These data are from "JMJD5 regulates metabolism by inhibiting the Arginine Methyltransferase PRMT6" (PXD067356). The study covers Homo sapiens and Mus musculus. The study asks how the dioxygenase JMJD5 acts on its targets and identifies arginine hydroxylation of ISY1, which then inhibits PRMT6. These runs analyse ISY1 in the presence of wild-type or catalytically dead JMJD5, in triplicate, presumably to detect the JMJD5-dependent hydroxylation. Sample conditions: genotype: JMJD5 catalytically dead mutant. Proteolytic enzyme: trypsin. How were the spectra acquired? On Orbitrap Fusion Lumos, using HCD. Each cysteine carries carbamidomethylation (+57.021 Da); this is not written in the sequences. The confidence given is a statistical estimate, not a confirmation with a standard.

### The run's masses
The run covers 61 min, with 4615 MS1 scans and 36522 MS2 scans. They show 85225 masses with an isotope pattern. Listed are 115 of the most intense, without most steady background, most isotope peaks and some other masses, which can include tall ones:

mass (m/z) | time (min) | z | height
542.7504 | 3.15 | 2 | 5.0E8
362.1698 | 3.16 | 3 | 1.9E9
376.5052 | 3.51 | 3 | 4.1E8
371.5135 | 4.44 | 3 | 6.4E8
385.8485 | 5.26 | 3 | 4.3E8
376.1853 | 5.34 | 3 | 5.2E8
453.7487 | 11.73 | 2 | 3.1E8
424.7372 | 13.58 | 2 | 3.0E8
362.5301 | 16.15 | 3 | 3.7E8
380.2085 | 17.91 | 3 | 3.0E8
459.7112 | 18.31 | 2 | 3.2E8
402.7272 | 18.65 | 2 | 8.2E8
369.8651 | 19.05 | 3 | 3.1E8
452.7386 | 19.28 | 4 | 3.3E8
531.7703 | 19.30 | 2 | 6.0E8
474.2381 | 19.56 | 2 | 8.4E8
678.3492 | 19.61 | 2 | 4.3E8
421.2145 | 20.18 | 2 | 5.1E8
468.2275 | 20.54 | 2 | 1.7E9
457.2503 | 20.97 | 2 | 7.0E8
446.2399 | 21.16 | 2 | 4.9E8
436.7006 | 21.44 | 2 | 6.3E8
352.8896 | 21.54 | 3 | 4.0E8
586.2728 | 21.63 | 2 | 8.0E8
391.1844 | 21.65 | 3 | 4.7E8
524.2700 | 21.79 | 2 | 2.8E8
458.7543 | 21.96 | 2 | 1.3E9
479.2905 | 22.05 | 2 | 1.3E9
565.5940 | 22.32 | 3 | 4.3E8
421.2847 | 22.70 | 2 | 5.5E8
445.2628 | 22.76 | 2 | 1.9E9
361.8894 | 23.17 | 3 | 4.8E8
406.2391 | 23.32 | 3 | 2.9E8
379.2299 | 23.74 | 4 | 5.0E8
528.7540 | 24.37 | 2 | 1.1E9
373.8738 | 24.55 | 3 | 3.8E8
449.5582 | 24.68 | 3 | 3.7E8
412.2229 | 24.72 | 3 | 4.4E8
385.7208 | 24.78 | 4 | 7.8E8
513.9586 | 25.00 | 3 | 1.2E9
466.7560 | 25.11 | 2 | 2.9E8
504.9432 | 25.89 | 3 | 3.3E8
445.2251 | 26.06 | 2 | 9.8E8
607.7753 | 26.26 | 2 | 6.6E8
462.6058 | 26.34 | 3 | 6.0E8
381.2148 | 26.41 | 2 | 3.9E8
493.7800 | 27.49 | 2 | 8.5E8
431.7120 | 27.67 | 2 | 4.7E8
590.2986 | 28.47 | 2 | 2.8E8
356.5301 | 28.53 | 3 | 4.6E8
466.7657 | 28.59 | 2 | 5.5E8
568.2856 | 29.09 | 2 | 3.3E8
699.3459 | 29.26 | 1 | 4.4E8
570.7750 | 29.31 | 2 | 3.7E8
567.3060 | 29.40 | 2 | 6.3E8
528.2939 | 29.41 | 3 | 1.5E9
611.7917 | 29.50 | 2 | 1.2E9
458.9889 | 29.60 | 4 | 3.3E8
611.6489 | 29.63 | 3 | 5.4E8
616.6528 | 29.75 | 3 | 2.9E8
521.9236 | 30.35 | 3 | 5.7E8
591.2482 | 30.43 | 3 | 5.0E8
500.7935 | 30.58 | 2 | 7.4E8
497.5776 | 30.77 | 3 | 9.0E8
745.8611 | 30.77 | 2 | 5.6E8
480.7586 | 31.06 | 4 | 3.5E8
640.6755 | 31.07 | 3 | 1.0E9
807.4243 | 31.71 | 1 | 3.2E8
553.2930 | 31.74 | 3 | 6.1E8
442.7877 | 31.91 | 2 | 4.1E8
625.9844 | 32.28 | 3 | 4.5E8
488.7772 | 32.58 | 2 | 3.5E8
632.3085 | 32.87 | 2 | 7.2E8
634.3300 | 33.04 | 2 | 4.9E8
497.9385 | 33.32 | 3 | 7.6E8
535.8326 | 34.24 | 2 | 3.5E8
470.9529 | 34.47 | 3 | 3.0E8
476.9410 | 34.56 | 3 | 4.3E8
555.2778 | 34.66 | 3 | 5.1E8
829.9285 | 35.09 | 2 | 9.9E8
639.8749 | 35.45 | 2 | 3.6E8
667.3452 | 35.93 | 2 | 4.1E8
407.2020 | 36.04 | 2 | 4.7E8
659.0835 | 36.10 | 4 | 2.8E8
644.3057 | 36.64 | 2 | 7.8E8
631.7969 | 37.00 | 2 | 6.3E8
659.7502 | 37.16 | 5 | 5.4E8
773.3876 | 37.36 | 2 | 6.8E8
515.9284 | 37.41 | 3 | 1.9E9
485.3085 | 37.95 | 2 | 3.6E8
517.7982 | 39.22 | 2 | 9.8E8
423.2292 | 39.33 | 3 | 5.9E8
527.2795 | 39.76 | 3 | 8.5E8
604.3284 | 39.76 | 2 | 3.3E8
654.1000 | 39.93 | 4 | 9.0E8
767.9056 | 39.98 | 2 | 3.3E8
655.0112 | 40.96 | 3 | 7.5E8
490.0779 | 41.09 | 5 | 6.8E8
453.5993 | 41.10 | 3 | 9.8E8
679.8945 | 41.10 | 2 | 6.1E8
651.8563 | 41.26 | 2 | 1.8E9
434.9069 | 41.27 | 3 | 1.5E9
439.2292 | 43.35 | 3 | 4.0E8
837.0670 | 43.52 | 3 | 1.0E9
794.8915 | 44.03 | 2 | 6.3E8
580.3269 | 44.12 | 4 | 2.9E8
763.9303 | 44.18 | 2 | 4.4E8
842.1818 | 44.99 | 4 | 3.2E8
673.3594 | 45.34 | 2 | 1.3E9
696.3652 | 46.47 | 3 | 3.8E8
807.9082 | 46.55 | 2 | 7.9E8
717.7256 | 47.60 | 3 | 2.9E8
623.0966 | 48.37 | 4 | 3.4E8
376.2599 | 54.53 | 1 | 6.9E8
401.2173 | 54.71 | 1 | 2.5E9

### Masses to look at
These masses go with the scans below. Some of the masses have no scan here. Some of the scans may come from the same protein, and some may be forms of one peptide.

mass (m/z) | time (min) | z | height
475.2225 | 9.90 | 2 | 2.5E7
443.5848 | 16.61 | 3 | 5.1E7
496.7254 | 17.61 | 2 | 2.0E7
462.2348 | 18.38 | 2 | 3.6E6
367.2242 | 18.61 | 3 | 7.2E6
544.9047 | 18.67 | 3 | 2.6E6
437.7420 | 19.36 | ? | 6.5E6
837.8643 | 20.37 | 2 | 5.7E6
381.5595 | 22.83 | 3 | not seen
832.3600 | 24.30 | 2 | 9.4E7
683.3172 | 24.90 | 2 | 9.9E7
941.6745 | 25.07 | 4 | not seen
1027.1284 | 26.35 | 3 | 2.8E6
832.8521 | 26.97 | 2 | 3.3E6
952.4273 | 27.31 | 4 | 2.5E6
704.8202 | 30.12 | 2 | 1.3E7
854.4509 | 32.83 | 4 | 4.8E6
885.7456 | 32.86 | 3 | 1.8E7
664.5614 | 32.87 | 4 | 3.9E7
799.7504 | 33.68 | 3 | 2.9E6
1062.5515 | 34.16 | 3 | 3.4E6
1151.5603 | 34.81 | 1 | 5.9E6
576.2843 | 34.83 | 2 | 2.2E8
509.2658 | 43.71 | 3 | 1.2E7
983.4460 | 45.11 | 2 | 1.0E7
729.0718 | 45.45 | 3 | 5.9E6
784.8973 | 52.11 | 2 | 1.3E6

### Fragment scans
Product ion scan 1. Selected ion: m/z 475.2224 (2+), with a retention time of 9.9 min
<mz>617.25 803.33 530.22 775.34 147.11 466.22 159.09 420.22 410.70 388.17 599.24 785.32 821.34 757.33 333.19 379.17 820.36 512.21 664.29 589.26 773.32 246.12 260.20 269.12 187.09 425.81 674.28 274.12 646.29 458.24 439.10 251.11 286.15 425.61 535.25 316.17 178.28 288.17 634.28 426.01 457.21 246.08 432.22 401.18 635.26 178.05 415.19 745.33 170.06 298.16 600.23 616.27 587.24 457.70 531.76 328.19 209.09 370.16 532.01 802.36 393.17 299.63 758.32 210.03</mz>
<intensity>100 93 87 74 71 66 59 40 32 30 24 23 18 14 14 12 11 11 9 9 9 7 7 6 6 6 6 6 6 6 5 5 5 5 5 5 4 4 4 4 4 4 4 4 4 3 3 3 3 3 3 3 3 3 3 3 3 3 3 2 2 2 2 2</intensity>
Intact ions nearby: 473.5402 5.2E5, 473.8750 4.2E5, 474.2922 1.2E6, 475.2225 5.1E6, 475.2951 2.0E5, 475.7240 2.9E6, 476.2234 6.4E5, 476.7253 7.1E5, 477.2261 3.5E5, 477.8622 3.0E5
Interpretation: EREDSWK
Confidence in the match: 99%
From: Trinucleotide repeat-containing gene 6B protein (TNRC6B, Q9UPQ9)
Fragment ions:
mz,ion
147.11,y1
159.09,imm. W
246.12,SW-CO internal
269.12,b2-NH3
274.12,SW internal
286.15,b2
316.17,y2-NH3
333.19,y2
393.17,b6-H2O++
401.18,RED internal
410.70,y6++
415.19,b3
420.22,y3
466.22,parent-H2O++
512.21,b4-H2O
530.22,b4
535.25,y4
589.26,a5
599.24,b5-H2O
600.23,b5-NH3
617.25,b5
646.29,y5-H2O
664.29,y5
775.34,a6
785.32,b6-H2O
803.33,b6

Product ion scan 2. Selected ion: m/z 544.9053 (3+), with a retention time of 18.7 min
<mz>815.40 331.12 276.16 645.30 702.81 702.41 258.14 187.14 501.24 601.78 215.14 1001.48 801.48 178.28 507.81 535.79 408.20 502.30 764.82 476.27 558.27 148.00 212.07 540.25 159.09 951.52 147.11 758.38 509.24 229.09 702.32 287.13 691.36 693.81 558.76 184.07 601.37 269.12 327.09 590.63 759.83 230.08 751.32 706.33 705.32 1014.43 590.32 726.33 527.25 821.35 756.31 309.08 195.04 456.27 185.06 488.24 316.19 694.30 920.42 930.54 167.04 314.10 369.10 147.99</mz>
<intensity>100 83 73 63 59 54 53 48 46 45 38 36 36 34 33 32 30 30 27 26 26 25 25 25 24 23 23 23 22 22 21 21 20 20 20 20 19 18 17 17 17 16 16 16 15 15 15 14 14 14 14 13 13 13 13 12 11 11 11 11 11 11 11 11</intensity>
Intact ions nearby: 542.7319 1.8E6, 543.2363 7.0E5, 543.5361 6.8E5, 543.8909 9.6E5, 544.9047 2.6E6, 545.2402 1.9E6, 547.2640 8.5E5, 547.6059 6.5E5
Interpretation: NNN(deam)SSNWGGGRPDEK
Confidence in the match: 90%
Other candidates: NN(deam)NSSNWGGGRPDEK (prob. 5%)
Too few site-determining ions to place the modification firmly.
From: Trinucleotide repeat-containing gene 6B protein (TNRC6B, Q9UPQ9)
Fragment ions for the leading candidate:
mz,ion
147.11,y1
159.09,imm. W
212.07,b2-NH3
229.09,b2
230.08,NN(deam) internal
258.14,y2-H2O
276.16,y2
327.09,b3-NH3
408.20,y8++
488.24,y4
501.24,y9++
558.27,y10++
601.78,y11++
645.30,y12++
693.81,y13-H2O++
694.30,y13-NH3++
702.81,y13++
751.32,y14-NH3++
758.38,y7
759.83,y14++
815.40,y8
1001.48,y9

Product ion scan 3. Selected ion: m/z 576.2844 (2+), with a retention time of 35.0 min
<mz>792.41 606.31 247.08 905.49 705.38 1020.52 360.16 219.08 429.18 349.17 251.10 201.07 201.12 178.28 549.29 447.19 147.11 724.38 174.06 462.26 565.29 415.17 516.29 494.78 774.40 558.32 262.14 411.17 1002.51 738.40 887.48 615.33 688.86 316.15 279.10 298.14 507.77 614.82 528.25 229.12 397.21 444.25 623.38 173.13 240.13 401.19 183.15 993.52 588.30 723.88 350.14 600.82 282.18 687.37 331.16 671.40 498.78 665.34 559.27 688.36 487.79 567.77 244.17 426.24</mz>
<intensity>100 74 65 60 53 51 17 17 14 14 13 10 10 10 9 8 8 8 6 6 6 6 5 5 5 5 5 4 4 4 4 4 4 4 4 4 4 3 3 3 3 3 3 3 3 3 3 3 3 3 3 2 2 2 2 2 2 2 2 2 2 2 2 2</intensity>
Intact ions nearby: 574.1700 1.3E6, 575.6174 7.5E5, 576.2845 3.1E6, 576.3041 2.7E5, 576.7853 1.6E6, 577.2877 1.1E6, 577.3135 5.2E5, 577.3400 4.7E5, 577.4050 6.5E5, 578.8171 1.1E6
Interpretation: MDLSVGSLSDK
Confidence in the match: 99%
From: Trinucleotide repeat-containing gene 6B protein (TNRC6B, Q9UPQ9)
Fragment ions:
mz,ion
147.11,y1
173.13,LS-CO internal
201.12,LS internal
219.08,a2
229.12,DL internal
247.08,b2
262.14,y2
298.14,DLS-H2O internal
316.15,DLS internal
331.16,y3-H2O
349.17,y3
360.16,b3
429.18,b4-H2O
444.25,y4-H2O
447.19,b4
462.26,y4
528.25,b5-H2O
549.29,y5
567.77,parent-NH3++
588.30,y6-H2O
606.31,y6
687.37,y7-H2O
705.38,y7
774.40,y8-H2O
792.41,y8
887.48,y9-H2O
905.49,y9
1002.51,y10-H2O
1020.52,y10

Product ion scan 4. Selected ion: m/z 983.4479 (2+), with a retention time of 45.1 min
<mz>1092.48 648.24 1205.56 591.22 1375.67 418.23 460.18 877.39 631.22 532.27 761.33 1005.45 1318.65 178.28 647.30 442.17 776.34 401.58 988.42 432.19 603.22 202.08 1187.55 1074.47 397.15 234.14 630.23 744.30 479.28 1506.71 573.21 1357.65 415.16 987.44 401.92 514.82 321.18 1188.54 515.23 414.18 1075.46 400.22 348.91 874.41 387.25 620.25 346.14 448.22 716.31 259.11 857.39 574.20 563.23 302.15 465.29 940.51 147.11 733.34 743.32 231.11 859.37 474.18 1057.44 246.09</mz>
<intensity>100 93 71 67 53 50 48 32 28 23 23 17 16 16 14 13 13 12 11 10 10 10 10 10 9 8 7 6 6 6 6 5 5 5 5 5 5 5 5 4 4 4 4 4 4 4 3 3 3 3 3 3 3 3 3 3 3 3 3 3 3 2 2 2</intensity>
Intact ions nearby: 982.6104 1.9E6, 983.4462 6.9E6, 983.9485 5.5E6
Interpretation: (pyro)-QFSNMGLLSQTEDNPSSK
Confidence in the match: 99%
From: Trinucleotide repeat-containing gene 6B protein (TNRC6B, Q9UPQ9)
Fragment ions:
mz,ion
147.11,y1
202.08,SN internal
231.11,a2
234.14,y2
246.09,NM internal
259.11,b2
302.15,MGL internal
321.18,y3
346.14,b3
400.22,y4-H2O
418.23,y4
432.19,a4
442.17,b4-H2O
460.18,b4
474.18,QTED internal
532.27,y5
563.23,a5
573.21,b5-H2O
574.20,b5-NH3
591.22,b5
620.25,a6
630.23,b6-H2O
631.22,b6-NH3
647.30,y6
648.24,b6
733.34,a7
743.32,b7-H2O
744.30,b7-NH3
761.33,b7
776.34,y7
857.39,b8-NH3
859.37,y8-H2O
874.41,b8
877.39,y8
987.44,y9-H2O
988.42,y9-NH3
1005.45,y9
1074.47,y10-H2O
1075.46,y10-NH3
1092.48,y10
1187.55,y11-H2O
1188.54,y11-NH3
1205.56,y11
1318.65,y12
1357.65,y13-H2O
1375.67,y13
1506.71,y14

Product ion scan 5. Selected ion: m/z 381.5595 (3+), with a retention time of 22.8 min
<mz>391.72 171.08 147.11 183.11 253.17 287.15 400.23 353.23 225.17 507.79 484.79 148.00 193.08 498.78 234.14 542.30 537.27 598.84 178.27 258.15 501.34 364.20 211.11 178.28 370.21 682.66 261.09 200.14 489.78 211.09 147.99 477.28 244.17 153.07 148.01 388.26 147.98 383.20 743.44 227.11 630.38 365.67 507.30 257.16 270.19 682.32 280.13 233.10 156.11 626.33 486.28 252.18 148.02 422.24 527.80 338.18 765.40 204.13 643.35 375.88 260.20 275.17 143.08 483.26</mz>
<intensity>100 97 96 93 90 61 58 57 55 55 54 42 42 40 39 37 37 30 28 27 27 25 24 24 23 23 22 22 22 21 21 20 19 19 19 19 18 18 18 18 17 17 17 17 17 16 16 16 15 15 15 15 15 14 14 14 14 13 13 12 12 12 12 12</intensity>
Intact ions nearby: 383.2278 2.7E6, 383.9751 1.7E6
Interpretation: (carb)-SRLPERITK
Confidence in the match: 60%
Other candidates: something unlisted (prob. 40%)
From: Serine/threonine-protein kinase D3 (PRKD3, O94806), if the peptide is right
Fragment ions:
mz,ion
147.11,y1
287.15,b2
375.88,parent-NH3+++
383.20,b3-NH3
391.72,b6++
400.23,b3
489.78,b8-H2O++
498.78,b8++
626.33,b5
743.44,y6
765.40,b6-NH3

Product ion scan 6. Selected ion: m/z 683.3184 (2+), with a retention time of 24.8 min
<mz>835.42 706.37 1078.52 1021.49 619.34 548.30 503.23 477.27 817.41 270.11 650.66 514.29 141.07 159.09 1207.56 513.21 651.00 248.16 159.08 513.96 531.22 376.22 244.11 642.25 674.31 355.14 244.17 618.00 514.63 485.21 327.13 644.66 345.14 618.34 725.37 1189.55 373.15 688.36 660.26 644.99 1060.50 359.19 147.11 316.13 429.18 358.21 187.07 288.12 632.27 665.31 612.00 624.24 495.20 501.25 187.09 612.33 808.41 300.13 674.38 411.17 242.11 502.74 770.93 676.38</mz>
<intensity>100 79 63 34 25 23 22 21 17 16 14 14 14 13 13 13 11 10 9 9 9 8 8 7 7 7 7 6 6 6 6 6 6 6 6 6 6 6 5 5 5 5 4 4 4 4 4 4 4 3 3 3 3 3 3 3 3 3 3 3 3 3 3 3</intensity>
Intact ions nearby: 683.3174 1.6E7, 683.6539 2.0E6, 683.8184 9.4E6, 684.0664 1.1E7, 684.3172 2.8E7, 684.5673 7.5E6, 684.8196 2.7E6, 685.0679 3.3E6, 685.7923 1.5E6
Interpretation: GTEGWESAATQTK
Confidence in the match: 99%
From: Trinucleotide repeat-containing gene 6B protein (TNRC6B, Q9UPQ9)
Fragment ions:
mz,ion
141.07,b2-H2O
147.11,y1
159.08,b2
159.09,imm. W
187.07,EG internal
244.11,GW internal
248.16,y2
270.11,b3-H2O
288.12,b3
316.13,WE internal
327.13,b4-H2O
345.14,b4
355.14,EGW-H2O internal
358.21,y3-H2O
359.19,y3-NH3
373.15,EGW internal
376.22,y3
477.27,y4
502.74,y9-NH3++
503.23,a5
513.21,b5-H2O
531.22,b5
548.30,y5
619.34,y6
632.27,a6
642.25,b6-H2O
660.26,b6
674.31,parent-H2O++
688.36,y7-H2O
706.37,y7
817.41,y8-H2O
835.42,y8
1021.49,y9
1060.50,y10-H2O
1078.52,y10
1189.55,y11-H2O
1207.56,y11

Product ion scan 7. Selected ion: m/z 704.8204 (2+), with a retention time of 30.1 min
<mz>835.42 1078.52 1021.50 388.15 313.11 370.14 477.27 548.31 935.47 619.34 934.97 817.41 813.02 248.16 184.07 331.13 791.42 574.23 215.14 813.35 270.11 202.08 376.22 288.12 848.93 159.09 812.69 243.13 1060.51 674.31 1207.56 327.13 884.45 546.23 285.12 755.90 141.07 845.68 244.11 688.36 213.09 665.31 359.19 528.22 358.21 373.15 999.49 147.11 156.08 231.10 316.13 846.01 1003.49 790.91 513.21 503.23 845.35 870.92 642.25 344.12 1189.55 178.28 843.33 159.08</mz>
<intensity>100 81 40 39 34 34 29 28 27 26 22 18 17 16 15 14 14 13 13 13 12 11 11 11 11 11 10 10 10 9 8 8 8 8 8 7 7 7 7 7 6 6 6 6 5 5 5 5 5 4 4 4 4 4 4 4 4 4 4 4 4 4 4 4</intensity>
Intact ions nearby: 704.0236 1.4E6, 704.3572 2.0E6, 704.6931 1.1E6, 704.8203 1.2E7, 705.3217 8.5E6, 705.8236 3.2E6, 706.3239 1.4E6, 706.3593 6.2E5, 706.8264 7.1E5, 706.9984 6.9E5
Compared with scan 6, this peptide measures about 43.00 Da heavier. Shared peaks include scan 6's y3, y4, y5, y6, y8, y9, y10 and y11. Moved by the same mass: that scan's b2 to 202.08, b3 to 331.13, b4 to 388.15, b5 to 574.23.
Interpretation: (carb)-GTEGWESAATQTK
Confidence in the match: 90%
From: Trinucleotide repeat-containing gene 6B protein (TNRC6B, Q9UPQ9)
Fragment ions:
mz,ion
141.07,SA-H2O internal
147.11,y1
159.08,SA internal
159.09,imm. W
184.07,b2-H2O
202.08,b2
213.09,TE-H2O internal
231.10,TE internal
244.11,GW internal
248.16,y2
270.11,TEG-H2O internal
288.12,TEG internal
313.11,b3-H2O
316.13,WE internal
331.13,b3
358.21,y3-H2O
359.19,y3-NH3
370.14,b4-H2O
373.15,EGW internal
376.22,y3
388.15,b4
477.27,y4
546.23,a5
548.31,y5
574.23,b5
619.34,y6
688.36,y7-H2O
817.41,y8-H2O
835.42,y8
843.33,b8-H2O
1003.49,y9-H2O
1021.50,y9
1060.51,y10-H2O
1078.52,y10
1189.55,y11-H2O
1207.56,y11

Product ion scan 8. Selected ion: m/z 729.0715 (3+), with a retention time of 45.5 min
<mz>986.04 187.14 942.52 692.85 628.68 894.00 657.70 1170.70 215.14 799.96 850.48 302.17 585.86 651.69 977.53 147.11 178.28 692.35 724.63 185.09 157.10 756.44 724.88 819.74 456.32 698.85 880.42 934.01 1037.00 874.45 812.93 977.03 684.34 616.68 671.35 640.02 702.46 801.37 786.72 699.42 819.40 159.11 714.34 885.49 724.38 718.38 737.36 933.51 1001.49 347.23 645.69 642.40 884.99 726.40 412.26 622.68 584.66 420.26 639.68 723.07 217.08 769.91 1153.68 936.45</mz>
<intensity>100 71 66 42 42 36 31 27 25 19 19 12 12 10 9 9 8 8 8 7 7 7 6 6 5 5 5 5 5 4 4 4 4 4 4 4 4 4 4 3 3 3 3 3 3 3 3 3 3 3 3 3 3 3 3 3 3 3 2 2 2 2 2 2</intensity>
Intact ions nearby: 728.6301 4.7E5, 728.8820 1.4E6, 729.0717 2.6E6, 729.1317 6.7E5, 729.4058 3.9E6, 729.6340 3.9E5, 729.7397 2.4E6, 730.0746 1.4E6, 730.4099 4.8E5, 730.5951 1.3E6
Interpretation: TISPSTSNNIPLMRVVQSIK
Confidence in the match: 99%
From: Serine/threonine-protein kinase D3 (PRKD3, O94806)
Fragment ions:
mz,ion
147.11,y1
157.10,SP-CO internal
185.09,SP internal
187.14,a2
215.14,b2
302.17,b3
347.23,y3
585.86,y10++
628.68,y17+++
642.40,y11++
657.70,y18+++
699.42,y12++
723.07,parent-H2O+++
756.44,y13++
799.96,y14++
850.48,y15++
884.99,y16-H2O++
885.49,y16-NH3++
894.00,y16++
933.51,y17-H2O++
934.01,y17-NH3++
942.52,y17++
977.03,y18-H2O++
977.53,y18-NH3++
986.04,y18++
1153.68,y10-NH3
1170.70,y10

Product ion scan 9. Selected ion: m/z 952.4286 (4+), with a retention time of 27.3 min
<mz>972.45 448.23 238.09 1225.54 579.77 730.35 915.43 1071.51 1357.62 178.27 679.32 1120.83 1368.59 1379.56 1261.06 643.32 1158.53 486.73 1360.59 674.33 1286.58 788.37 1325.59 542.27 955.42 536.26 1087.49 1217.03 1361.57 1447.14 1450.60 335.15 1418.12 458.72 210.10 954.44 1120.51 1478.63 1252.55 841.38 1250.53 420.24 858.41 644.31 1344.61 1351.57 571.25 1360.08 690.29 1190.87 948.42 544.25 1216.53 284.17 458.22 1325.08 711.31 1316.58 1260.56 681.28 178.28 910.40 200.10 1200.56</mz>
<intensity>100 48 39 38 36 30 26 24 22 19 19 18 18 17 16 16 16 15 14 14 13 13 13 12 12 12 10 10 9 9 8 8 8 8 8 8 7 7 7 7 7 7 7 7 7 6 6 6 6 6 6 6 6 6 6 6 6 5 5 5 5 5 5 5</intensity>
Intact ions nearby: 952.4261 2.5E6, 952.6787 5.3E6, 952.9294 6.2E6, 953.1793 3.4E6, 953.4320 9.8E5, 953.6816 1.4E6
Interpretation: (carb)-GHPLPENQGNAQAPCWGRSSSSTGSEVGGQSTGSNHK
Confidence in the match: 90%
From: Trinucleotide repeat-containing gene 6B protein (TNRC6B, Q9UPQ9)
Fragment ions:
mz,ion
200.10,AQ internal
210.10,a2
238.09,b2
284.17,y2
335.15,b3
420.24,a4
448.23,b4
458.22,y9++
458.72,b8++
486.73,y10++
536.26,y11++
542.27,y5
544.25,b10++
571.25,b11-NH3++
579.77,b11++
643.32,y6
674.33,b6
679.32,b13++
730.35,y7
788.37,b7
841.38,y8-NH3
858.41,y8
915.43,y9
954.44,y10-H2O
972.45,y10
1071.51,y11
1087.49,b10
1158.53,b11
1200.56,y12
1216.53,y24-H2O++
1217.03,y24-NH3++
1225.54,y24++
1252.55,y25-NH3++
1260.56,b24++
1261.06,y25++
1286.58,b12
1316.58,y26-NH3++
1325.08,y26++
1325.59,y26++ isotope
1344.61,y14
1357.62,b13
1360.08,b26-NH3++
1360.59,b26-NH3++ isotope
1368.59,b26++
1418.12,b27++

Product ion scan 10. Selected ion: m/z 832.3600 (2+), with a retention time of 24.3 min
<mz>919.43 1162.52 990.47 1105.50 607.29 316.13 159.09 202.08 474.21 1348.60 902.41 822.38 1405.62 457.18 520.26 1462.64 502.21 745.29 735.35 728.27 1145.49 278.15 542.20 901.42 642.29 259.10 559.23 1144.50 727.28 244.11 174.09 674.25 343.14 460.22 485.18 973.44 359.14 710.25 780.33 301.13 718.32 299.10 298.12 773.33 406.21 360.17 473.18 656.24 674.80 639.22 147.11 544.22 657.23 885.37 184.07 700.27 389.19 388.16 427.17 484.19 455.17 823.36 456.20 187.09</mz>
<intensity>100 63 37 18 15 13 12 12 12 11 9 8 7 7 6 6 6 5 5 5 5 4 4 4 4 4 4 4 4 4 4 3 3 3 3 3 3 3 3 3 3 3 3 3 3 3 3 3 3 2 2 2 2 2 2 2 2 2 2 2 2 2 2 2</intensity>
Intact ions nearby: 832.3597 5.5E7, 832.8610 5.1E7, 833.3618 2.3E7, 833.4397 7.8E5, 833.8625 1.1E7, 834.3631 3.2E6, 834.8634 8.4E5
Interpretation: NSGGWGDAPSQSNQMK
Confidence in the match: 99%
From: Trinucleotide repeat-containing gene 6B protein (TNRC6B, Q9UPQ9)
Fragment ions:
mz,ion
147.11,y1
159.09,imm. W
174.09,a2
184.07,b2-H2O
202.08,b2
244.11,GW internal
259.10,b3
278.15,y2
298.12,b4-H2O
299.10,b4-NH3
301.13,GGW internal
316.13,b4
359.14,WGD internal
388.16,SGGW internal
389.19,y3-NH3
406.21,y3
460.22,y8++
474.21,a5
484.19,b5-H2O
485.18,b5-NH3
502.21,b5
520.26,y4
542.20,b6-NH3
559.23,b6
607.29,y5
642.29,PSQSNQ internal
656.24,b7-H2O
657.23,b7-NH3
674.25,b7
674.80,y12++
718.32,y6-NH3
727.28,b8-H2O
728.27,b8-NH3
735.35,y6
745.29,b8
822.38,y7
823.36,parent-H2O++
901.42,y8-H2O
902.41,y8-NH3
919.43,y8
973.44,y9-NH3
990.47,y9
1105.50,y10
1144.50,y11-H2O
1145.49,y11-NH3
1162.52,y11
1348.60,y12
1405.62,y13
1462.64,y14

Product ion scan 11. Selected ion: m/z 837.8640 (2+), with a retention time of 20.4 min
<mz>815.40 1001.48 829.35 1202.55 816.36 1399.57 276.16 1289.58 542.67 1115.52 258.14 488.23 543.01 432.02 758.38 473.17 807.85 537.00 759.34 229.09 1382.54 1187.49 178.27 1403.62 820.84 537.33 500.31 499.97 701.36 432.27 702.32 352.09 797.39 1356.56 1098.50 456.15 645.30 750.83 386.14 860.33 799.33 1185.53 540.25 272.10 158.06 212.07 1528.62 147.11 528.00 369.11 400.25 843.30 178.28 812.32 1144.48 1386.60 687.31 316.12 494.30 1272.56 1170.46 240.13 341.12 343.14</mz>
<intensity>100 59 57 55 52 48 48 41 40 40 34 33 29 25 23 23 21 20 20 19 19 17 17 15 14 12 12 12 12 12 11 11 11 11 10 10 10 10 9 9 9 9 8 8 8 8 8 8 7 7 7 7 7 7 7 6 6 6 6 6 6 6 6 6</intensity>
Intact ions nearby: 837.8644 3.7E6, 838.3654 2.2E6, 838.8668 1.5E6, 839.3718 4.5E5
Relative to scan 2, the neutral mass is about 42.02 Da heavier. Recurring here: scan 2's y1, y2, y4, y7, y8, y9 and y12++.
Interpretation: (carb)-NNNSSNWGGGRPDEK
Confidence in the match: 85%
Other candidates: something unlisted (prob. 15%)
From: Trinucleotide repeat-containing gene 6B protein (TNRC6B, Q9UPQ9)
Fragment ions:
mz,ion
147.11,y1
158.06,b1
229.09,NN internal
258.14,y2-H2O
272.10,b2
276.16,y2
316.12,NNS internal
369.11,b3-NH3
386.14,b3
456.15,b4-NH3
473.17,b4
488.23,y4
645.30,y12++
701.36,y6
702.32,y13++
750.83,y14-NH3++
758.38,y7
759.34,y14++
797.39,y8-H2O
815.40,y8
829.35,parent-NH3++
843.30,b7-NH3
860.33,b7
1001.48,y9
1098.50,y10-NH3
1115.52,y10
1170.46,b11-NH3
1185.53,y11-NH3
1187.49,b11
1202.55,y11
1272.56,y12-NH3
1289.58,y12
1382.54,b13-NH3
1386.60,y13-NH3
1399.57,b13
1403.62,y13
1528.62,b14

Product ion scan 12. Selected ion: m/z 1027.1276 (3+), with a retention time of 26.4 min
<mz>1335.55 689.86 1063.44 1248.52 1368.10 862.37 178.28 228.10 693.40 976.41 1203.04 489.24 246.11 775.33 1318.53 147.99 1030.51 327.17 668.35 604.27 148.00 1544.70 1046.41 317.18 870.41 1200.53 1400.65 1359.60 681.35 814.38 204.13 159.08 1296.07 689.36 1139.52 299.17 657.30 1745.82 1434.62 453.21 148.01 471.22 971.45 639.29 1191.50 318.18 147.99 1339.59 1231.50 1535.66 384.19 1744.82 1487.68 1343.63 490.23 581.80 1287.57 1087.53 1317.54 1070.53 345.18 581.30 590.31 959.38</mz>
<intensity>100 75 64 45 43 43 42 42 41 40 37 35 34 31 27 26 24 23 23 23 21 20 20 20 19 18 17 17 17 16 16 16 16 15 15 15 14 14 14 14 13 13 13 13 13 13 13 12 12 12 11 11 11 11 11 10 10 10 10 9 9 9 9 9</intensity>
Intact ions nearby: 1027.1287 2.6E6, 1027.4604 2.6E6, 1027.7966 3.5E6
Interpretation: TGSVGSWGAARGPSGTDTVSGQSNSGNN(deam)GNNGK
Confidence in the match: 85%
Other candidates: TGSVGSWGAARGPSGTDTVSGQSNSGNNGN(deam)NGK (prob. 10%)
Too few site-determining ions to place the modification firmly.
From: Trinucleotide repeat-containing gene 6B protein (TNRC6B, Q9UPQ9)
Fragment ions for the leading candidate:
mz,ion
159.08,b2
204.13,y2
228.10,b3-H2O
246.11,b3
317.18,a4
318.18,y3
327.17,b4-H2O
345.18,b4
384.19,b5-H2O
471.22,b6-H2O
489.24,y5
604.27,y6
657.30,b7-H2O
775.33,y8
814.38,b18-H2O++
862.37,y9
959.38,y10-NH3
976.41,y10
1030.51,b11
1046.41,y11-NH3
1063.44,y11
1087.53,b12
1191.50,y12
1203.04,y26++
1231.50,y13-NH3
1248.52,y13
1287.57,b28-NH3++
1296.07,b28++
1317.54,y14-H2O
1318.53,y14-NH3
1335.55,y14
1339.59,y28++
1359.60,y29-NH3++
1368.10,y29++
1434.62,y15
1535.66,y16
1544.70,b17
1744.82,b19
1745.82,b19 isotope

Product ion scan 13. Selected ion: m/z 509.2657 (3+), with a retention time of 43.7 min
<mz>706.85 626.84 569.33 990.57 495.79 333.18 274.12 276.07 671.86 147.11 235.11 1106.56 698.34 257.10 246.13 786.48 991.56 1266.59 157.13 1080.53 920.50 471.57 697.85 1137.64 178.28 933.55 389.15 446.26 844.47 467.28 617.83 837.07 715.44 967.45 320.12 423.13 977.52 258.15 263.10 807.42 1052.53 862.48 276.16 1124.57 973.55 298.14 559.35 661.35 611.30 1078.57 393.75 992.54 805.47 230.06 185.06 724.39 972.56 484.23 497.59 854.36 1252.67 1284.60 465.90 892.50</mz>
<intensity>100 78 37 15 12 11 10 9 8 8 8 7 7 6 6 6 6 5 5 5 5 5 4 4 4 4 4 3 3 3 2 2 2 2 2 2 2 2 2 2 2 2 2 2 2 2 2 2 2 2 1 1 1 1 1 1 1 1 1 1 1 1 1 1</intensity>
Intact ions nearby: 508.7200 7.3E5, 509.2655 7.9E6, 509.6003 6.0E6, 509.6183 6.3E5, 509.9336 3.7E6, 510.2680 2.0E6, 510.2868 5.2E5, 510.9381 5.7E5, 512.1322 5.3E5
Interpretation: LCDFGFARIIGEK
Confidence in the match: 99%
From: Serine/threonine-protein kinase D3 (PRKD3, O94806) (or a close relative)
Fragment ions:
mz,ion
147.11,y1
235.11,DF-CO internal
246.13,a2
258.15,y2-H2O
263.10,DF internal
274.12,b2
276.07,CD internal
276.16,y2
320.12,DFG internal
333.18,y3
389.15,b3
393.75,y7++
423.13,CDF internal
446.26,y4
467.28,y8++
471.57,y12+++
484.23,b8++
495.79,y9++
559.35,y5
569.33,y10++
617.83,y11-H2O++
626.84,y11++
697.85,y12-H2O++
698.34,y12-NH3++
706.85,y12++
715.44,y6
786.48,y7
933.55,y8
967.45,b8
972.56,y9-H2O
973.55,y9-NH3
990.57,y9
1052.53,a9
1080.53,b9
1137.64,y10
1252.67,y11

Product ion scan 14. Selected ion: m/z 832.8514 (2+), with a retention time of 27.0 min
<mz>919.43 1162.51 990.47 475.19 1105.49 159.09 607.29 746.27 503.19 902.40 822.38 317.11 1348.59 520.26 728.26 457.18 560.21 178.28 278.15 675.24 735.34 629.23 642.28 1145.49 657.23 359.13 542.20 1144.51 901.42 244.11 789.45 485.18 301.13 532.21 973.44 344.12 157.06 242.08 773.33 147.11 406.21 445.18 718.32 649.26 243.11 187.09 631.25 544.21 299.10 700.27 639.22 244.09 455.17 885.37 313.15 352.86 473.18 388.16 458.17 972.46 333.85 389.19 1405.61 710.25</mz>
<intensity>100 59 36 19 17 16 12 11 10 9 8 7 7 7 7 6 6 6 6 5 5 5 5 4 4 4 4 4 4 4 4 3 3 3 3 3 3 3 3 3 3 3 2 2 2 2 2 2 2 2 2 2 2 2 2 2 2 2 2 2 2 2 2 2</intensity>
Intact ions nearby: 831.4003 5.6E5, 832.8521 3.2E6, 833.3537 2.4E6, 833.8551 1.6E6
Relative to scan 10, the neutral mass is about 0.98 Da heavier. Shared peaks include scan 10's y6, y7, y8, y9, y10, y11, y12 and y13. Moved by the same mass: that scan's b4 to 317.11, b5 to 503.19, b6 to 560.21, b7 to 675.24, b8 to 746.27.
Interpretation: N(deam)SGGWGDAPSQSNQMK
Confidence in the match: 99%
From: Trinucleotide repeat-containing gene 6B protein (TNRC6B, Q9UPQ9)
Fragment ions:
mz,ion
147.11,y1
159.09,imm. W
242.08,b3-H2O
243.11,NQ internal
244.09,GDA internal
244.11,GW internal
278.15,y2
299.10,b4-H2O
301.13,GGW internal
313.15,PSQ internal
317.11,b4
359.13,WGD internal
388.16,SGGW internal
389.19,y3-NH3
406.21,y3
475.19,a5
485.18,b5-H2O
503.19,b5
520.26,y4
532.21,a6
542.20,b6-H2O
560.21,b6
607.29,y5
642.28,PSQSNQ internal
657.23,b7-H2O
675.24,b7
718.32,y6-NH3
728.26,b8-H2O
735.34,y6
746.27,b8
822.38,y7
901.42,y8-H2O
902.40,y8-NH3
919.43,y8
972.46,y9-H2O
973.44,y9-NH3
990.47,y9
1105.49,y10
1144.51,y11-H2O
1145.49,y11-NH3
1162.51,y11
1348.59,y12
1405.61,y13

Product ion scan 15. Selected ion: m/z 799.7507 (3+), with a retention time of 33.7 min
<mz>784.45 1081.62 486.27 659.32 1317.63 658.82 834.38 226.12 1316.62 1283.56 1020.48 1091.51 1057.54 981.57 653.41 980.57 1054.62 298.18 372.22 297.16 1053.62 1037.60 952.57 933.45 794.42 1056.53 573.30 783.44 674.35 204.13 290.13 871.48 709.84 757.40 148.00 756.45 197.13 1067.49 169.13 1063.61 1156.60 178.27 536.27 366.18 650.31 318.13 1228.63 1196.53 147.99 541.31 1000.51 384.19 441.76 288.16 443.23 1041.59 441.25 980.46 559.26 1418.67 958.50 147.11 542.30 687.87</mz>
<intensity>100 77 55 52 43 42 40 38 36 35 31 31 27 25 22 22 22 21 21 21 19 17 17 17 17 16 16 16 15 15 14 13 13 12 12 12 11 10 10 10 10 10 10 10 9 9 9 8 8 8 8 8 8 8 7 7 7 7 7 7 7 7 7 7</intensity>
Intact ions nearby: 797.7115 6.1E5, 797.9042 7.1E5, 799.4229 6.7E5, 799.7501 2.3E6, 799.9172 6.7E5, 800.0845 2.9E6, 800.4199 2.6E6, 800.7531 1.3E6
Interpretation: AIRQALMPVTPQASVCTSPGQGK
Confidence in the match: 99%
From: Serine/threonine-protein kinase D3 (PRKD3, O94806)
Fragment ions:
mz,ion
147.11,y1
169.13,PV-CO internal
197.13,PV internal
204.13,y2
226.12,PQ internal
297.16,PQA internal
298.18,PVT internal
384.19,PQAS internal
441.25,b8++
441.76,b8++ isotope
486.27,y5
541.31,b10++
573.30,y6
650.31,y13-NH3++
653.41,b6
658.82,y13++
659.32,y13++ isotope
674.35,y7
756.45,a7
784.45,b7
834.38,y8
933.45,y9
952.57,a9
980.57,b9
981.57,b9 isotope
1020.48,y10
1053.62,a10
1054.62,a10 isotope
1063.61,b10-H2O
1081.62,b10
1091.51,y11
1316.62,y13
1317.63,y13 isotope

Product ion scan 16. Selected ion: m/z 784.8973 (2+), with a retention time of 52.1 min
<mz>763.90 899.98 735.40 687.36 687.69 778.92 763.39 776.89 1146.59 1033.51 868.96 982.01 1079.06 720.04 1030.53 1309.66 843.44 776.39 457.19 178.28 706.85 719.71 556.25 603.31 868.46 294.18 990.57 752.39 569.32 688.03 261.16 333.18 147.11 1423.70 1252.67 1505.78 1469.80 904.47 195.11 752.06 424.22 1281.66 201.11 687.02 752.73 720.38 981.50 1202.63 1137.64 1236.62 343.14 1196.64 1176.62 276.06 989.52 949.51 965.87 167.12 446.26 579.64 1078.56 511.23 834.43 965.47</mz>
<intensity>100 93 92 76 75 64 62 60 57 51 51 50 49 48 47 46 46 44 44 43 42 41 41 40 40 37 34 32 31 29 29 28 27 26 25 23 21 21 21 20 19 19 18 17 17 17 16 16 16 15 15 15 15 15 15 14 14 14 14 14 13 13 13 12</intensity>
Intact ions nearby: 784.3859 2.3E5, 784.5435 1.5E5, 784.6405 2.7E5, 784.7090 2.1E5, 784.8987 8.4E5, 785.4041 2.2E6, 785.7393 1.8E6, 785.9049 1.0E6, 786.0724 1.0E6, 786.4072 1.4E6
Interpretation: (carb)-LCDFGFARIIGEK
Confidence in the match: 40%
Other candidates: something unlisted (prob. 60%)
From: Serine/threonine-protein kinase D3 (PRKD3, O94806) (or a close relative), if the peptide is right
Fragment ions:
mz,ion
147.11,y1
333.18,y3
446.26,y4
569.32,y10++
706.85,y12++
776.39,parent-NH3++
776.89,parent-NH3++ isotope
990.57,y9
1137.64,y10
1236.62,b10
1252.67,y11

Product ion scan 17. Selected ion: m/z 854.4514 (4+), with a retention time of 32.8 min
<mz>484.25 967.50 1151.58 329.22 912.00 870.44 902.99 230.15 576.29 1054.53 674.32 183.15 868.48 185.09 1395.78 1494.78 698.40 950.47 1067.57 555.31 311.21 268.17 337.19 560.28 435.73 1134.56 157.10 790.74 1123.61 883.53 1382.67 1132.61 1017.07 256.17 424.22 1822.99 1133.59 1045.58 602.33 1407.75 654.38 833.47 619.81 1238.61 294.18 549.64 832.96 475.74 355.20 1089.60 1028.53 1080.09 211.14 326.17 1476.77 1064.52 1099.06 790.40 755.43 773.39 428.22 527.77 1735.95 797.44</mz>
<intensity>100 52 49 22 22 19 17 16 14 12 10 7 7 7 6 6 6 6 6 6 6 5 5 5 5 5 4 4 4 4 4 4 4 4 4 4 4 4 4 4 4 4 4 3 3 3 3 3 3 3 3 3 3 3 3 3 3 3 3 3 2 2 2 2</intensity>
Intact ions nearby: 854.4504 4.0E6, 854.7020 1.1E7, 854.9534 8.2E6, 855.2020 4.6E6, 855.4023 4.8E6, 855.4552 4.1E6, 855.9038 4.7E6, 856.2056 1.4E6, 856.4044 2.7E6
Interpretation: TKVPEVTKPSLSQPTAASPIGSSPSPPVNGGNNAK
Confidence in the match: 99%
From: Trinucleotide repeat-containing gene 6B protein (TNRC6B, Q9UPQ9)
Fragment ions:
mz,ion
157.10,PS-CO internal
183.15,PI-CO internal
185.09,PS internal
211.14,PI internal
230.15,b2
268.17,PIG internal
294.18,PPV internal
311.21,b3-H2O
326.17,VPE internal
329.22,b3
355.20,SPIG internal
428.22,PTAAS internal
435.73,y9++
475.74,y10-NH3++
484.25,y10++
527.77,y11++
555.31,b5
560.28,y6
576.29,y12++
619.81,y13++
654.38,b6
674.32,y7
698.40,b13++
755.43,b7
773.39,y8
832.96,b16++
833.47,b16++ isotope
868.48,b17++
870.44,y9
883.53,b8
902.99,b18-H2O++
912.00,b18++
950.47,y10-NH3
967.50,y10
1017.07,b20++
1045.58,b21++
1054.53,y11
1080.09,b22-H2O++
1123.61,b23-H2O++
1132.61,b23++
1134.56,y12-NH3
1151.58,y12
1238.61,y13
1382.67,y15
1395.78,b13
1476.77,b31-NH3++
1735.95,b17
1822.99,b18

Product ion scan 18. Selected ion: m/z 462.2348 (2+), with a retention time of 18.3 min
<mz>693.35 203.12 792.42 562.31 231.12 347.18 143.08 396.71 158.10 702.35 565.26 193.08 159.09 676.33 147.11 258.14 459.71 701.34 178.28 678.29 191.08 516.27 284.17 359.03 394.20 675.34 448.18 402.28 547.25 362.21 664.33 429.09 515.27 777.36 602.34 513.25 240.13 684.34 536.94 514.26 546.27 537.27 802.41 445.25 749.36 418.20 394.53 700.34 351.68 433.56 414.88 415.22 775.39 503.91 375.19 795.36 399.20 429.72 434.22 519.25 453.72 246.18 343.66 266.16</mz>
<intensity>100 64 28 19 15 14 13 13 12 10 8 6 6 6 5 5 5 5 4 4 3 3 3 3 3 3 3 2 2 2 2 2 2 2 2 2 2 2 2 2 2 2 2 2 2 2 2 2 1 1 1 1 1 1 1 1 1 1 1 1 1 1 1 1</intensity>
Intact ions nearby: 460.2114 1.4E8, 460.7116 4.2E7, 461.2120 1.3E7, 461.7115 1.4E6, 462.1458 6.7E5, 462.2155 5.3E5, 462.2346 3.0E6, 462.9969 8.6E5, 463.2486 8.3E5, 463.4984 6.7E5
Interpretation: MVMCRVK
Confidence in the match: 99%
From: Serine/threonine-protein kinase D3 (PRKD3, O94806)
Fragment ions:
mz,ion
147.11,y1
203.12,a2
231.12,b2
246.18,y2
347.18,y5++
396.71,y6++
402.28,y3
448.18,MCR internal
453.72,parent-NH3++
547.25,VMCR internal
562.31,y4
676.33,y5-NH3
678.29,b5
693.35,y5
749.36,a6
775.39,y6-NH3
777.36,b6
792.42,y6

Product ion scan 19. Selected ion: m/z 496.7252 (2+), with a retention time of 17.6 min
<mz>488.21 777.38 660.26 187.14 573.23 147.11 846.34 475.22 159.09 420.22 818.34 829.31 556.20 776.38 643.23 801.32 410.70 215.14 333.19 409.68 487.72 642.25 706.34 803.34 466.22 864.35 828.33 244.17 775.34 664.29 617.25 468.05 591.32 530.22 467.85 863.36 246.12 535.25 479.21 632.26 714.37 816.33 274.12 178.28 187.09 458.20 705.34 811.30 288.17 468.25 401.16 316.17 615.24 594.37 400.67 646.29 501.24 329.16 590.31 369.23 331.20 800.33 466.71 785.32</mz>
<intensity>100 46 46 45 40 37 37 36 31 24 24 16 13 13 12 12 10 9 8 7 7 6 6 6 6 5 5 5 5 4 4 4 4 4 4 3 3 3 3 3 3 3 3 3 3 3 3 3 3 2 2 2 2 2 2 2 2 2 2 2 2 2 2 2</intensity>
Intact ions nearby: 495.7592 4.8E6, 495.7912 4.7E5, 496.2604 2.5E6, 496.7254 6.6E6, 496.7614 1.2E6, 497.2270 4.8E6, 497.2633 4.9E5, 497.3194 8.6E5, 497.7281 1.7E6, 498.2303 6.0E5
Against scan 1, this peptide measures about 43.01 Da heavier. Recurring here: scan 1's y1, y2, y3, y4, y5 and y6++. Shifted by that mass: scan 1's b2 to 329.16, b3 to 458.20, b4 to 573.23, b5 to 660.26, b6 to 846.34.
Interpretation: (carb)-EREDSWK
Confidence in the match: 70%
Other candidates: something unlisted (prob. 30%)
From: Trinucleotide repeat-containing gene 6B protein (TNRC6B, Q9UPQ9), if the peptide is right
Fragment ions:
mz,ion
147.11,y1
159.09,imm. W
246.12,SW-CO internal
274.12,SW internal
316.17,y2-NH3
329.16,b2
333.19,y2
410.70,y6++
420.22,y3
458.20,b3
487.72,parent-H2O++
488.21,parent-NH3++
535.25,y4
556.20,b4-NH3
573.23,b4
632.26,a5
642.25,b5-H2O
643.23,b5-NH3
646.29,y5-H2O
660.26,b5
664.29,y5
818.34,a6
828.33,b6-H2O
829.31,b6-NH3
846.34,b6

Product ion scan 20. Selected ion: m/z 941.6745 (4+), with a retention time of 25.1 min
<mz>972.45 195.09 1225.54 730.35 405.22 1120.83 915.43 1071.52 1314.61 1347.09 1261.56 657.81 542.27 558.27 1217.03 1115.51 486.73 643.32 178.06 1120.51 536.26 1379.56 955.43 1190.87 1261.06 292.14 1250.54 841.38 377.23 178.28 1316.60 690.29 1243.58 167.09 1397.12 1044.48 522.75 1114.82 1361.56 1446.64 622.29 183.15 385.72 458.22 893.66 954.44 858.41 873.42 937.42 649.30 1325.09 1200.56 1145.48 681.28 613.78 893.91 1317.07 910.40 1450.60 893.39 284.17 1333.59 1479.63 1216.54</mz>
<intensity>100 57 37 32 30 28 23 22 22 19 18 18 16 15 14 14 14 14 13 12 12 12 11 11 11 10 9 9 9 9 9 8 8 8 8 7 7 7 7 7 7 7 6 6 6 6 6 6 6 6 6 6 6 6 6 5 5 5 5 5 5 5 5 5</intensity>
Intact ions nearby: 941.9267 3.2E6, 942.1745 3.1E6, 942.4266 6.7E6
Relative to scan 9, the neutral mass is about 43.02 Da lighter. Shared peaks include scan 9's y10, y10++, y11, y11++, y12, y24++, y25++ and y26++. Moved by the same mass, divided by the ion's charge: that scan's b4 to 405.22, b10 to 1044.48, b10++ to 522.75, b11++ to 558.27, b12 to 1243.58.
Interpretation: GHPLPENQGNAQAPCWGRSSSSTGSEVGGQSTGSNHK
Confidence in the match: 90%
From: Trinucleotide repeat-containing gene 6B protein (TNRC6B, Q9UPQ9)
Fragment ions:
mz,ion
167.09,a2
195.09,b2
284.17,y2
292.14,b3
377.23,a4
405.22,b4
458.22,y9++
486.73,y10++
522.75,b10++
536.26,y11++
542.27,y5
558.27,b11++
613.78,b12-NH3++
622.29,b12++
643.32,y6
649.30,b13-NH3++
657.81,b13++
730.35,y7
841.38,y8-NH3
858.41,y8
873.42,b8
915.43,y9
937.42,parent-NH3++++
954.44,y10-H2O
955.43,y10-NH3
972.45,y10
1044.48,b10
1071.52,y11
1200.56,y12
1216.54,y24-H2O++
1217.03,y24-NH3++
1225.54,y24++
1243.58,b12
1261.06,y25++
1261.56,y25++ isotope
1314.61,b13
1325.09,y26++
1347.09,b26++

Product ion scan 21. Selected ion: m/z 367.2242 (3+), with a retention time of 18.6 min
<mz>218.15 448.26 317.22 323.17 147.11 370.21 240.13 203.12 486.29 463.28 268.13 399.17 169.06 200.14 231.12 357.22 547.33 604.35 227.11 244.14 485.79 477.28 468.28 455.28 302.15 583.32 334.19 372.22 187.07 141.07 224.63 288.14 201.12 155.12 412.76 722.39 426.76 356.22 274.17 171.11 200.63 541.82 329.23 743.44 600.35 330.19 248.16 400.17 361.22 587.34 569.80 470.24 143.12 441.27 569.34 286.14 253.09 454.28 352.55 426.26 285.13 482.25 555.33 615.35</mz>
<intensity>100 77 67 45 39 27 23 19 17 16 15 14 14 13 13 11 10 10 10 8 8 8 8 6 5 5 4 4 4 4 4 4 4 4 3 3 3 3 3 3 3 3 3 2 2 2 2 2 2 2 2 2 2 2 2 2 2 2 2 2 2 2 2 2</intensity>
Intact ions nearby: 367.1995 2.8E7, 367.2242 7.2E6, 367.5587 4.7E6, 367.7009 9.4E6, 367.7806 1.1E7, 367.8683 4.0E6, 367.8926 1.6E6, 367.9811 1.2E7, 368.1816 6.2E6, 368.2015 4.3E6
Interpretation: SRLPERITK
Confidence in the match: 99%
From: Serine/threonine-protein kinase D3 (PRKD3, O94806)
Fragment ions:
mz,ion
147.11,y1
227.11,b2-NH3
244.14,b2
248.16,y2
329.23,a3
357.22,b3
361.22,parent-H2O+++
370.21,b6++
372.22,y6++
426.76,b7++
454.28,b4
468.28,b8-H2O++
477.28,b8++
555.33,a5
583.32,b5
722.39,b6-NH3
743.44,y6
Likely also present: EGVMVAK [z=2] - b2 187.07, y2 218.15, b3 286.14, y3 317.22, y4 448.26, y5 547.33, y6 604.35

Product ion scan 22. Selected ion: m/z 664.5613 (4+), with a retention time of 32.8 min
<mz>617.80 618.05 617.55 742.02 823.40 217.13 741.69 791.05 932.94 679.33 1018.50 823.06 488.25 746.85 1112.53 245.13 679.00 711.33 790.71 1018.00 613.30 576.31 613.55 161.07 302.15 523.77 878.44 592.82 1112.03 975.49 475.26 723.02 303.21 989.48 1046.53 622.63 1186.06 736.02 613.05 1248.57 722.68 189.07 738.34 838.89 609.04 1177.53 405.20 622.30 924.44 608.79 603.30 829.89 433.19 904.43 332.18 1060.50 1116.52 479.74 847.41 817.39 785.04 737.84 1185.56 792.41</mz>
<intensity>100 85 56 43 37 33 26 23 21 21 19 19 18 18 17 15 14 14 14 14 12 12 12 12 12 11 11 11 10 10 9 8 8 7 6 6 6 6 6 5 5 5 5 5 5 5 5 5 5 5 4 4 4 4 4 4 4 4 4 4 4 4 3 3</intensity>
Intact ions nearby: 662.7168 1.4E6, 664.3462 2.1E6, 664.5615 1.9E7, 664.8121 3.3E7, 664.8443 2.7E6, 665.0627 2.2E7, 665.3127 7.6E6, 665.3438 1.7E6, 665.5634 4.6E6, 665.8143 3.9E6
Interpretation: GMPFGMGLGNTSRSTDAPSQSTGDRK
Confidence in the match: 99%
From: Trinucleotide repeat-containing gene 6B protein (TNRC6B, Q9UPQ9)
Fragment ions:
mz,ion
161.07,a2
189.07,b2
302.15,PFG internal
303.21,y2
332.18,y6++
405.20,a4
433.19,b4
475.26,y4
479.74,y9-NH3++
488.25,y9++
523.77,y10++
576.31,y5
603.30,y17+++
617.55,y24++++
617.80,y24++++ isotope
618.05,y24++++ 2nd isotope
622.30,y18+++
622.63,y18+++ isotope
679.00,y20+++
679.33,y20+++ isotope
722.68,y21+++
723.02,y21+++ isotope
741.69,y22+++
742.02,y22+++ isotope
790.71,y23+++
791.05,y23+++ isotope
823.06,y24+++
823.40,y24+++ isotope
838.89,y16-NH3++
847.41,y16++
878.44,y8
904.43,y17++
924.44,y18-NH3++
932.94,y18++
975.49,y9
1018.00,y20++
1018.50,y20++ isotope
1046.53,y10
1112.03,y22++
1112.53,y22++ isotope
1185.56,y23++
1186.06,y23++ isotope

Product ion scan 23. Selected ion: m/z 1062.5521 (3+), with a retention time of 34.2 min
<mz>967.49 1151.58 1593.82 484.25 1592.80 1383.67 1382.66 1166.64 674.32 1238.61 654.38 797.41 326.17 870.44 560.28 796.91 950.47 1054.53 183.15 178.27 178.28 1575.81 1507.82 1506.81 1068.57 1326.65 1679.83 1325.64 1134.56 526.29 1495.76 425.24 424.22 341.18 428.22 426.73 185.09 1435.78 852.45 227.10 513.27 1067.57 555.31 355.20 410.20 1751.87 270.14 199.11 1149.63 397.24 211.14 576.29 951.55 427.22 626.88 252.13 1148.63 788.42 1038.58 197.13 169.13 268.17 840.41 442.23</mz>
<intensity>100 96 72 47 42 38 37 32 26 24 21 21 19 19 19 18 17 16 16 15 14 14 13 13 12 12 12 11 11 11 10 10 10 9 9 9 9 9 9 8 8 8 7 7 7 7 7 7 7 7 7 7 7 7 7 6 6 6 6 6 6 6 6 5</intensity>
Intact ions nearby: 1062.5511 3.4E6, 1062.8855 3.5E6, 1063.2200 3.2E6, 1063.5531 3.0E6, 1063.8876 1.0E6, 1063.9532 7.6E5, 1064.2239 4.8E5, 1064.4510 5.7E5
Compared with scan 17, this peptide measures about 229.14 Da lighter. Recurring here: that scan's y9, y10, y10++, y11, y12, y12++, y13 and y15. Shifted by that mass: scan 17's b5 to 326.17 (b3 here), b6 to 425.24 (b4 here), b7 to 526.29 (b5 here), b8 to 654.38 (b6 here), b13 to 1166.64 (b11 here).
Interpretation: VPEVTKPSLSQPTAASPIGSSPSPPVNGGNNAK
Confidence in the match: 99%
From: Trinucleotide repeat-containing gene 6B protein (TNRC6B, Q9UPQ9)
Fragment ions:
mz,ion
169.13,a2
183.15,PI-CO internal
185.09,PS internal
197.13,b2
199.11,PT internal
211.14,PI internal
227.10,PE internal
252.13,y5++
268.17,PIG internal
270.14,PTA internal
326.17,b3
341.18,PTAA internal
355.20,SPIG internal
397.24,a4
425.24,b4
427.22,PEVT internal
428.22,PTAAS internal
442.23,PIGSS internal
484.25,y10++
513.27,PSLSQ internal
526.29,b5
555.31,PEVTK internal
560.28,y6
576.29,y12++
654.38,b6
674.32,y7
788.42,b16-H2O++
796.91,y17++
797.41,y17++ isotope
870.44,y9
950.47,y10-NH3
951.55,b9
967.49,y10
1038.58,b10
1054.53,y11
1134.56,y12-NH3
1148.63,b11-H2O
1149.63,b11-H2O isotope
1151.58,y12
1166.64,b11
1238.61,y13
1325.64,y14
1326.65,y14 isotope
1382.66,y15
1383.67,y15 isotope
1435.78,b14
1495.76,y16
1506.81,b15
1507.82,b15 isotope
1592.80,y17
1593.82,y17 isotope
1679.83,y18

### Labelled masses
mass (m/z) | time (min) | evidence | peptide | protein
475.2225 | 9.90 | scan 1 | EREDSWK | TNRC6B
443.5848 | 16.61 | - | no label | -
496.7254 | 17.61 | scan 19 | (carb)-EREDSWK (uncertain) | TNRC6B, if the peptide is right
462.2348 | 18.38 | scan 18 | MVMCRVK | PRKD3
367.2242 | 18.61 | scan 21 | SRLPERITK | PRKD3
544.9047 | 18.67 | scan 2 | NNN(deam)SSNWGGGRPDEK (site uncertain) | TNRC6B
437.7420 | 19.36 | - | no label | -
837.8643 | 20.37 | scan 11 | (carb)-NNNSSNWGGGRPDEK | TNRC6B
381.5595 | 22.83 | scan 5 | (carb)-SRLPERITK (uncertain) | PRKD3, if the peptide is right
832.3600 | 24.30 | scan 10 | NSGGWGDAPSQSNQMK | TNRC6B
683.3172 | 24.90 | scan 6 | GTEGWESAATQTK | TNRC6B
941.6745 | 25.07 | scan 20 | GHPLPENQGNAQAPCWGRSSSSTGSEVGGQSTGSNHK | TNRC6B
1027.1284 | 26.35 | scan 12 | TGSVGSWGAARGPSGTDTVSGQSNSGNN(deam)GNNGK (site uncertain) | TNRC6B
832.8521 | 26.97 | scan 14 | N(deam)SGGWGDAPSQSNQMK | TNRC6B
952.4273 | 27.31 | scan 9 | (carb)-GHPLPENQGNAQAPCWGRSSSSTGSEVGGQSTGSNHK | TNRC6B
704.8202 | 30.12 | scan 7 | (carb)-GTEGWESAATQTK | TNRC6B
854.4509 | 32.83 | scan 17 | TKVPEVTKPSLSQPTAASPIGSSPSPPVNGGNNAK | TNRC6B
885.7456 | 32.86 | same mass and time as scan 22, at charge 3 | GMPFGMGLGNTSRSTDAPSQSTGDRK | TNRC6B
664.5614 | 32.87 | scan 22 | GMPFGMGLGNTSRSTDAPSQSTGDRK | TNRC6B
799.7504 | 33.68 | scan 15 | AIRQALMPVTPQASVCTSPGQGK | PRKD3
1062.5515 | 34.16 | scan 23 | VPEVTKPSLSQPTAASPIGSSPSPPVNGGNNAK | TNRC6B
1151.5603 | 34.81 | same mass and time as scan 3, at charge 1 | MDLSVGSLSDK | TNRC6B
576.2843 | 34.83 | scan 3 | MDLSVGSLSDK | TNRC6B
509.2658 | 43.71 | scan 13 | LCDFGFARIIGEK | PRKD3 (or a close relative)
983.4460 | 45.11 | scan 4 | (pyro)-QFSNMGLLSQTEDNPSSK | TNRC6B
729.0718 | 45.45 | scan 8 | TISPSTSNNIPLMRVVQSIK | PRKD3
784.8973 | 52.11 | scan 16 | (carb)-LCDFGFARIIGEK (only a guess) | PRKD3 (or a close relative), if the peptide is right

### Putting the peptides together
- Scans 1, 2, 3, 4, 6, 7, 9, 10, 11, 12, 14, 17, 20, 22 and 23: 11 peptides of Trinucleotide repeat-containing gene 6B protein (TNRC6B, Q9UPQ9). These scans cover residues 37-71, 393-458, 543-579, 649-677, 703-717 and 1065-1093 of its 1833 residues. Scan 19 may belong here too.
- Scans 8, 13, 15, 18 and 21: 5 peptides of Serine/threonine-protein kinase D3 (PRKD3, O94806). These scans cover residues 263-269, 389-408, 526-548, 669-677 and 718-730 of its 890 residues. 1 of the peptides could also come from a close relative. Scans 5 and 16 may belong here too.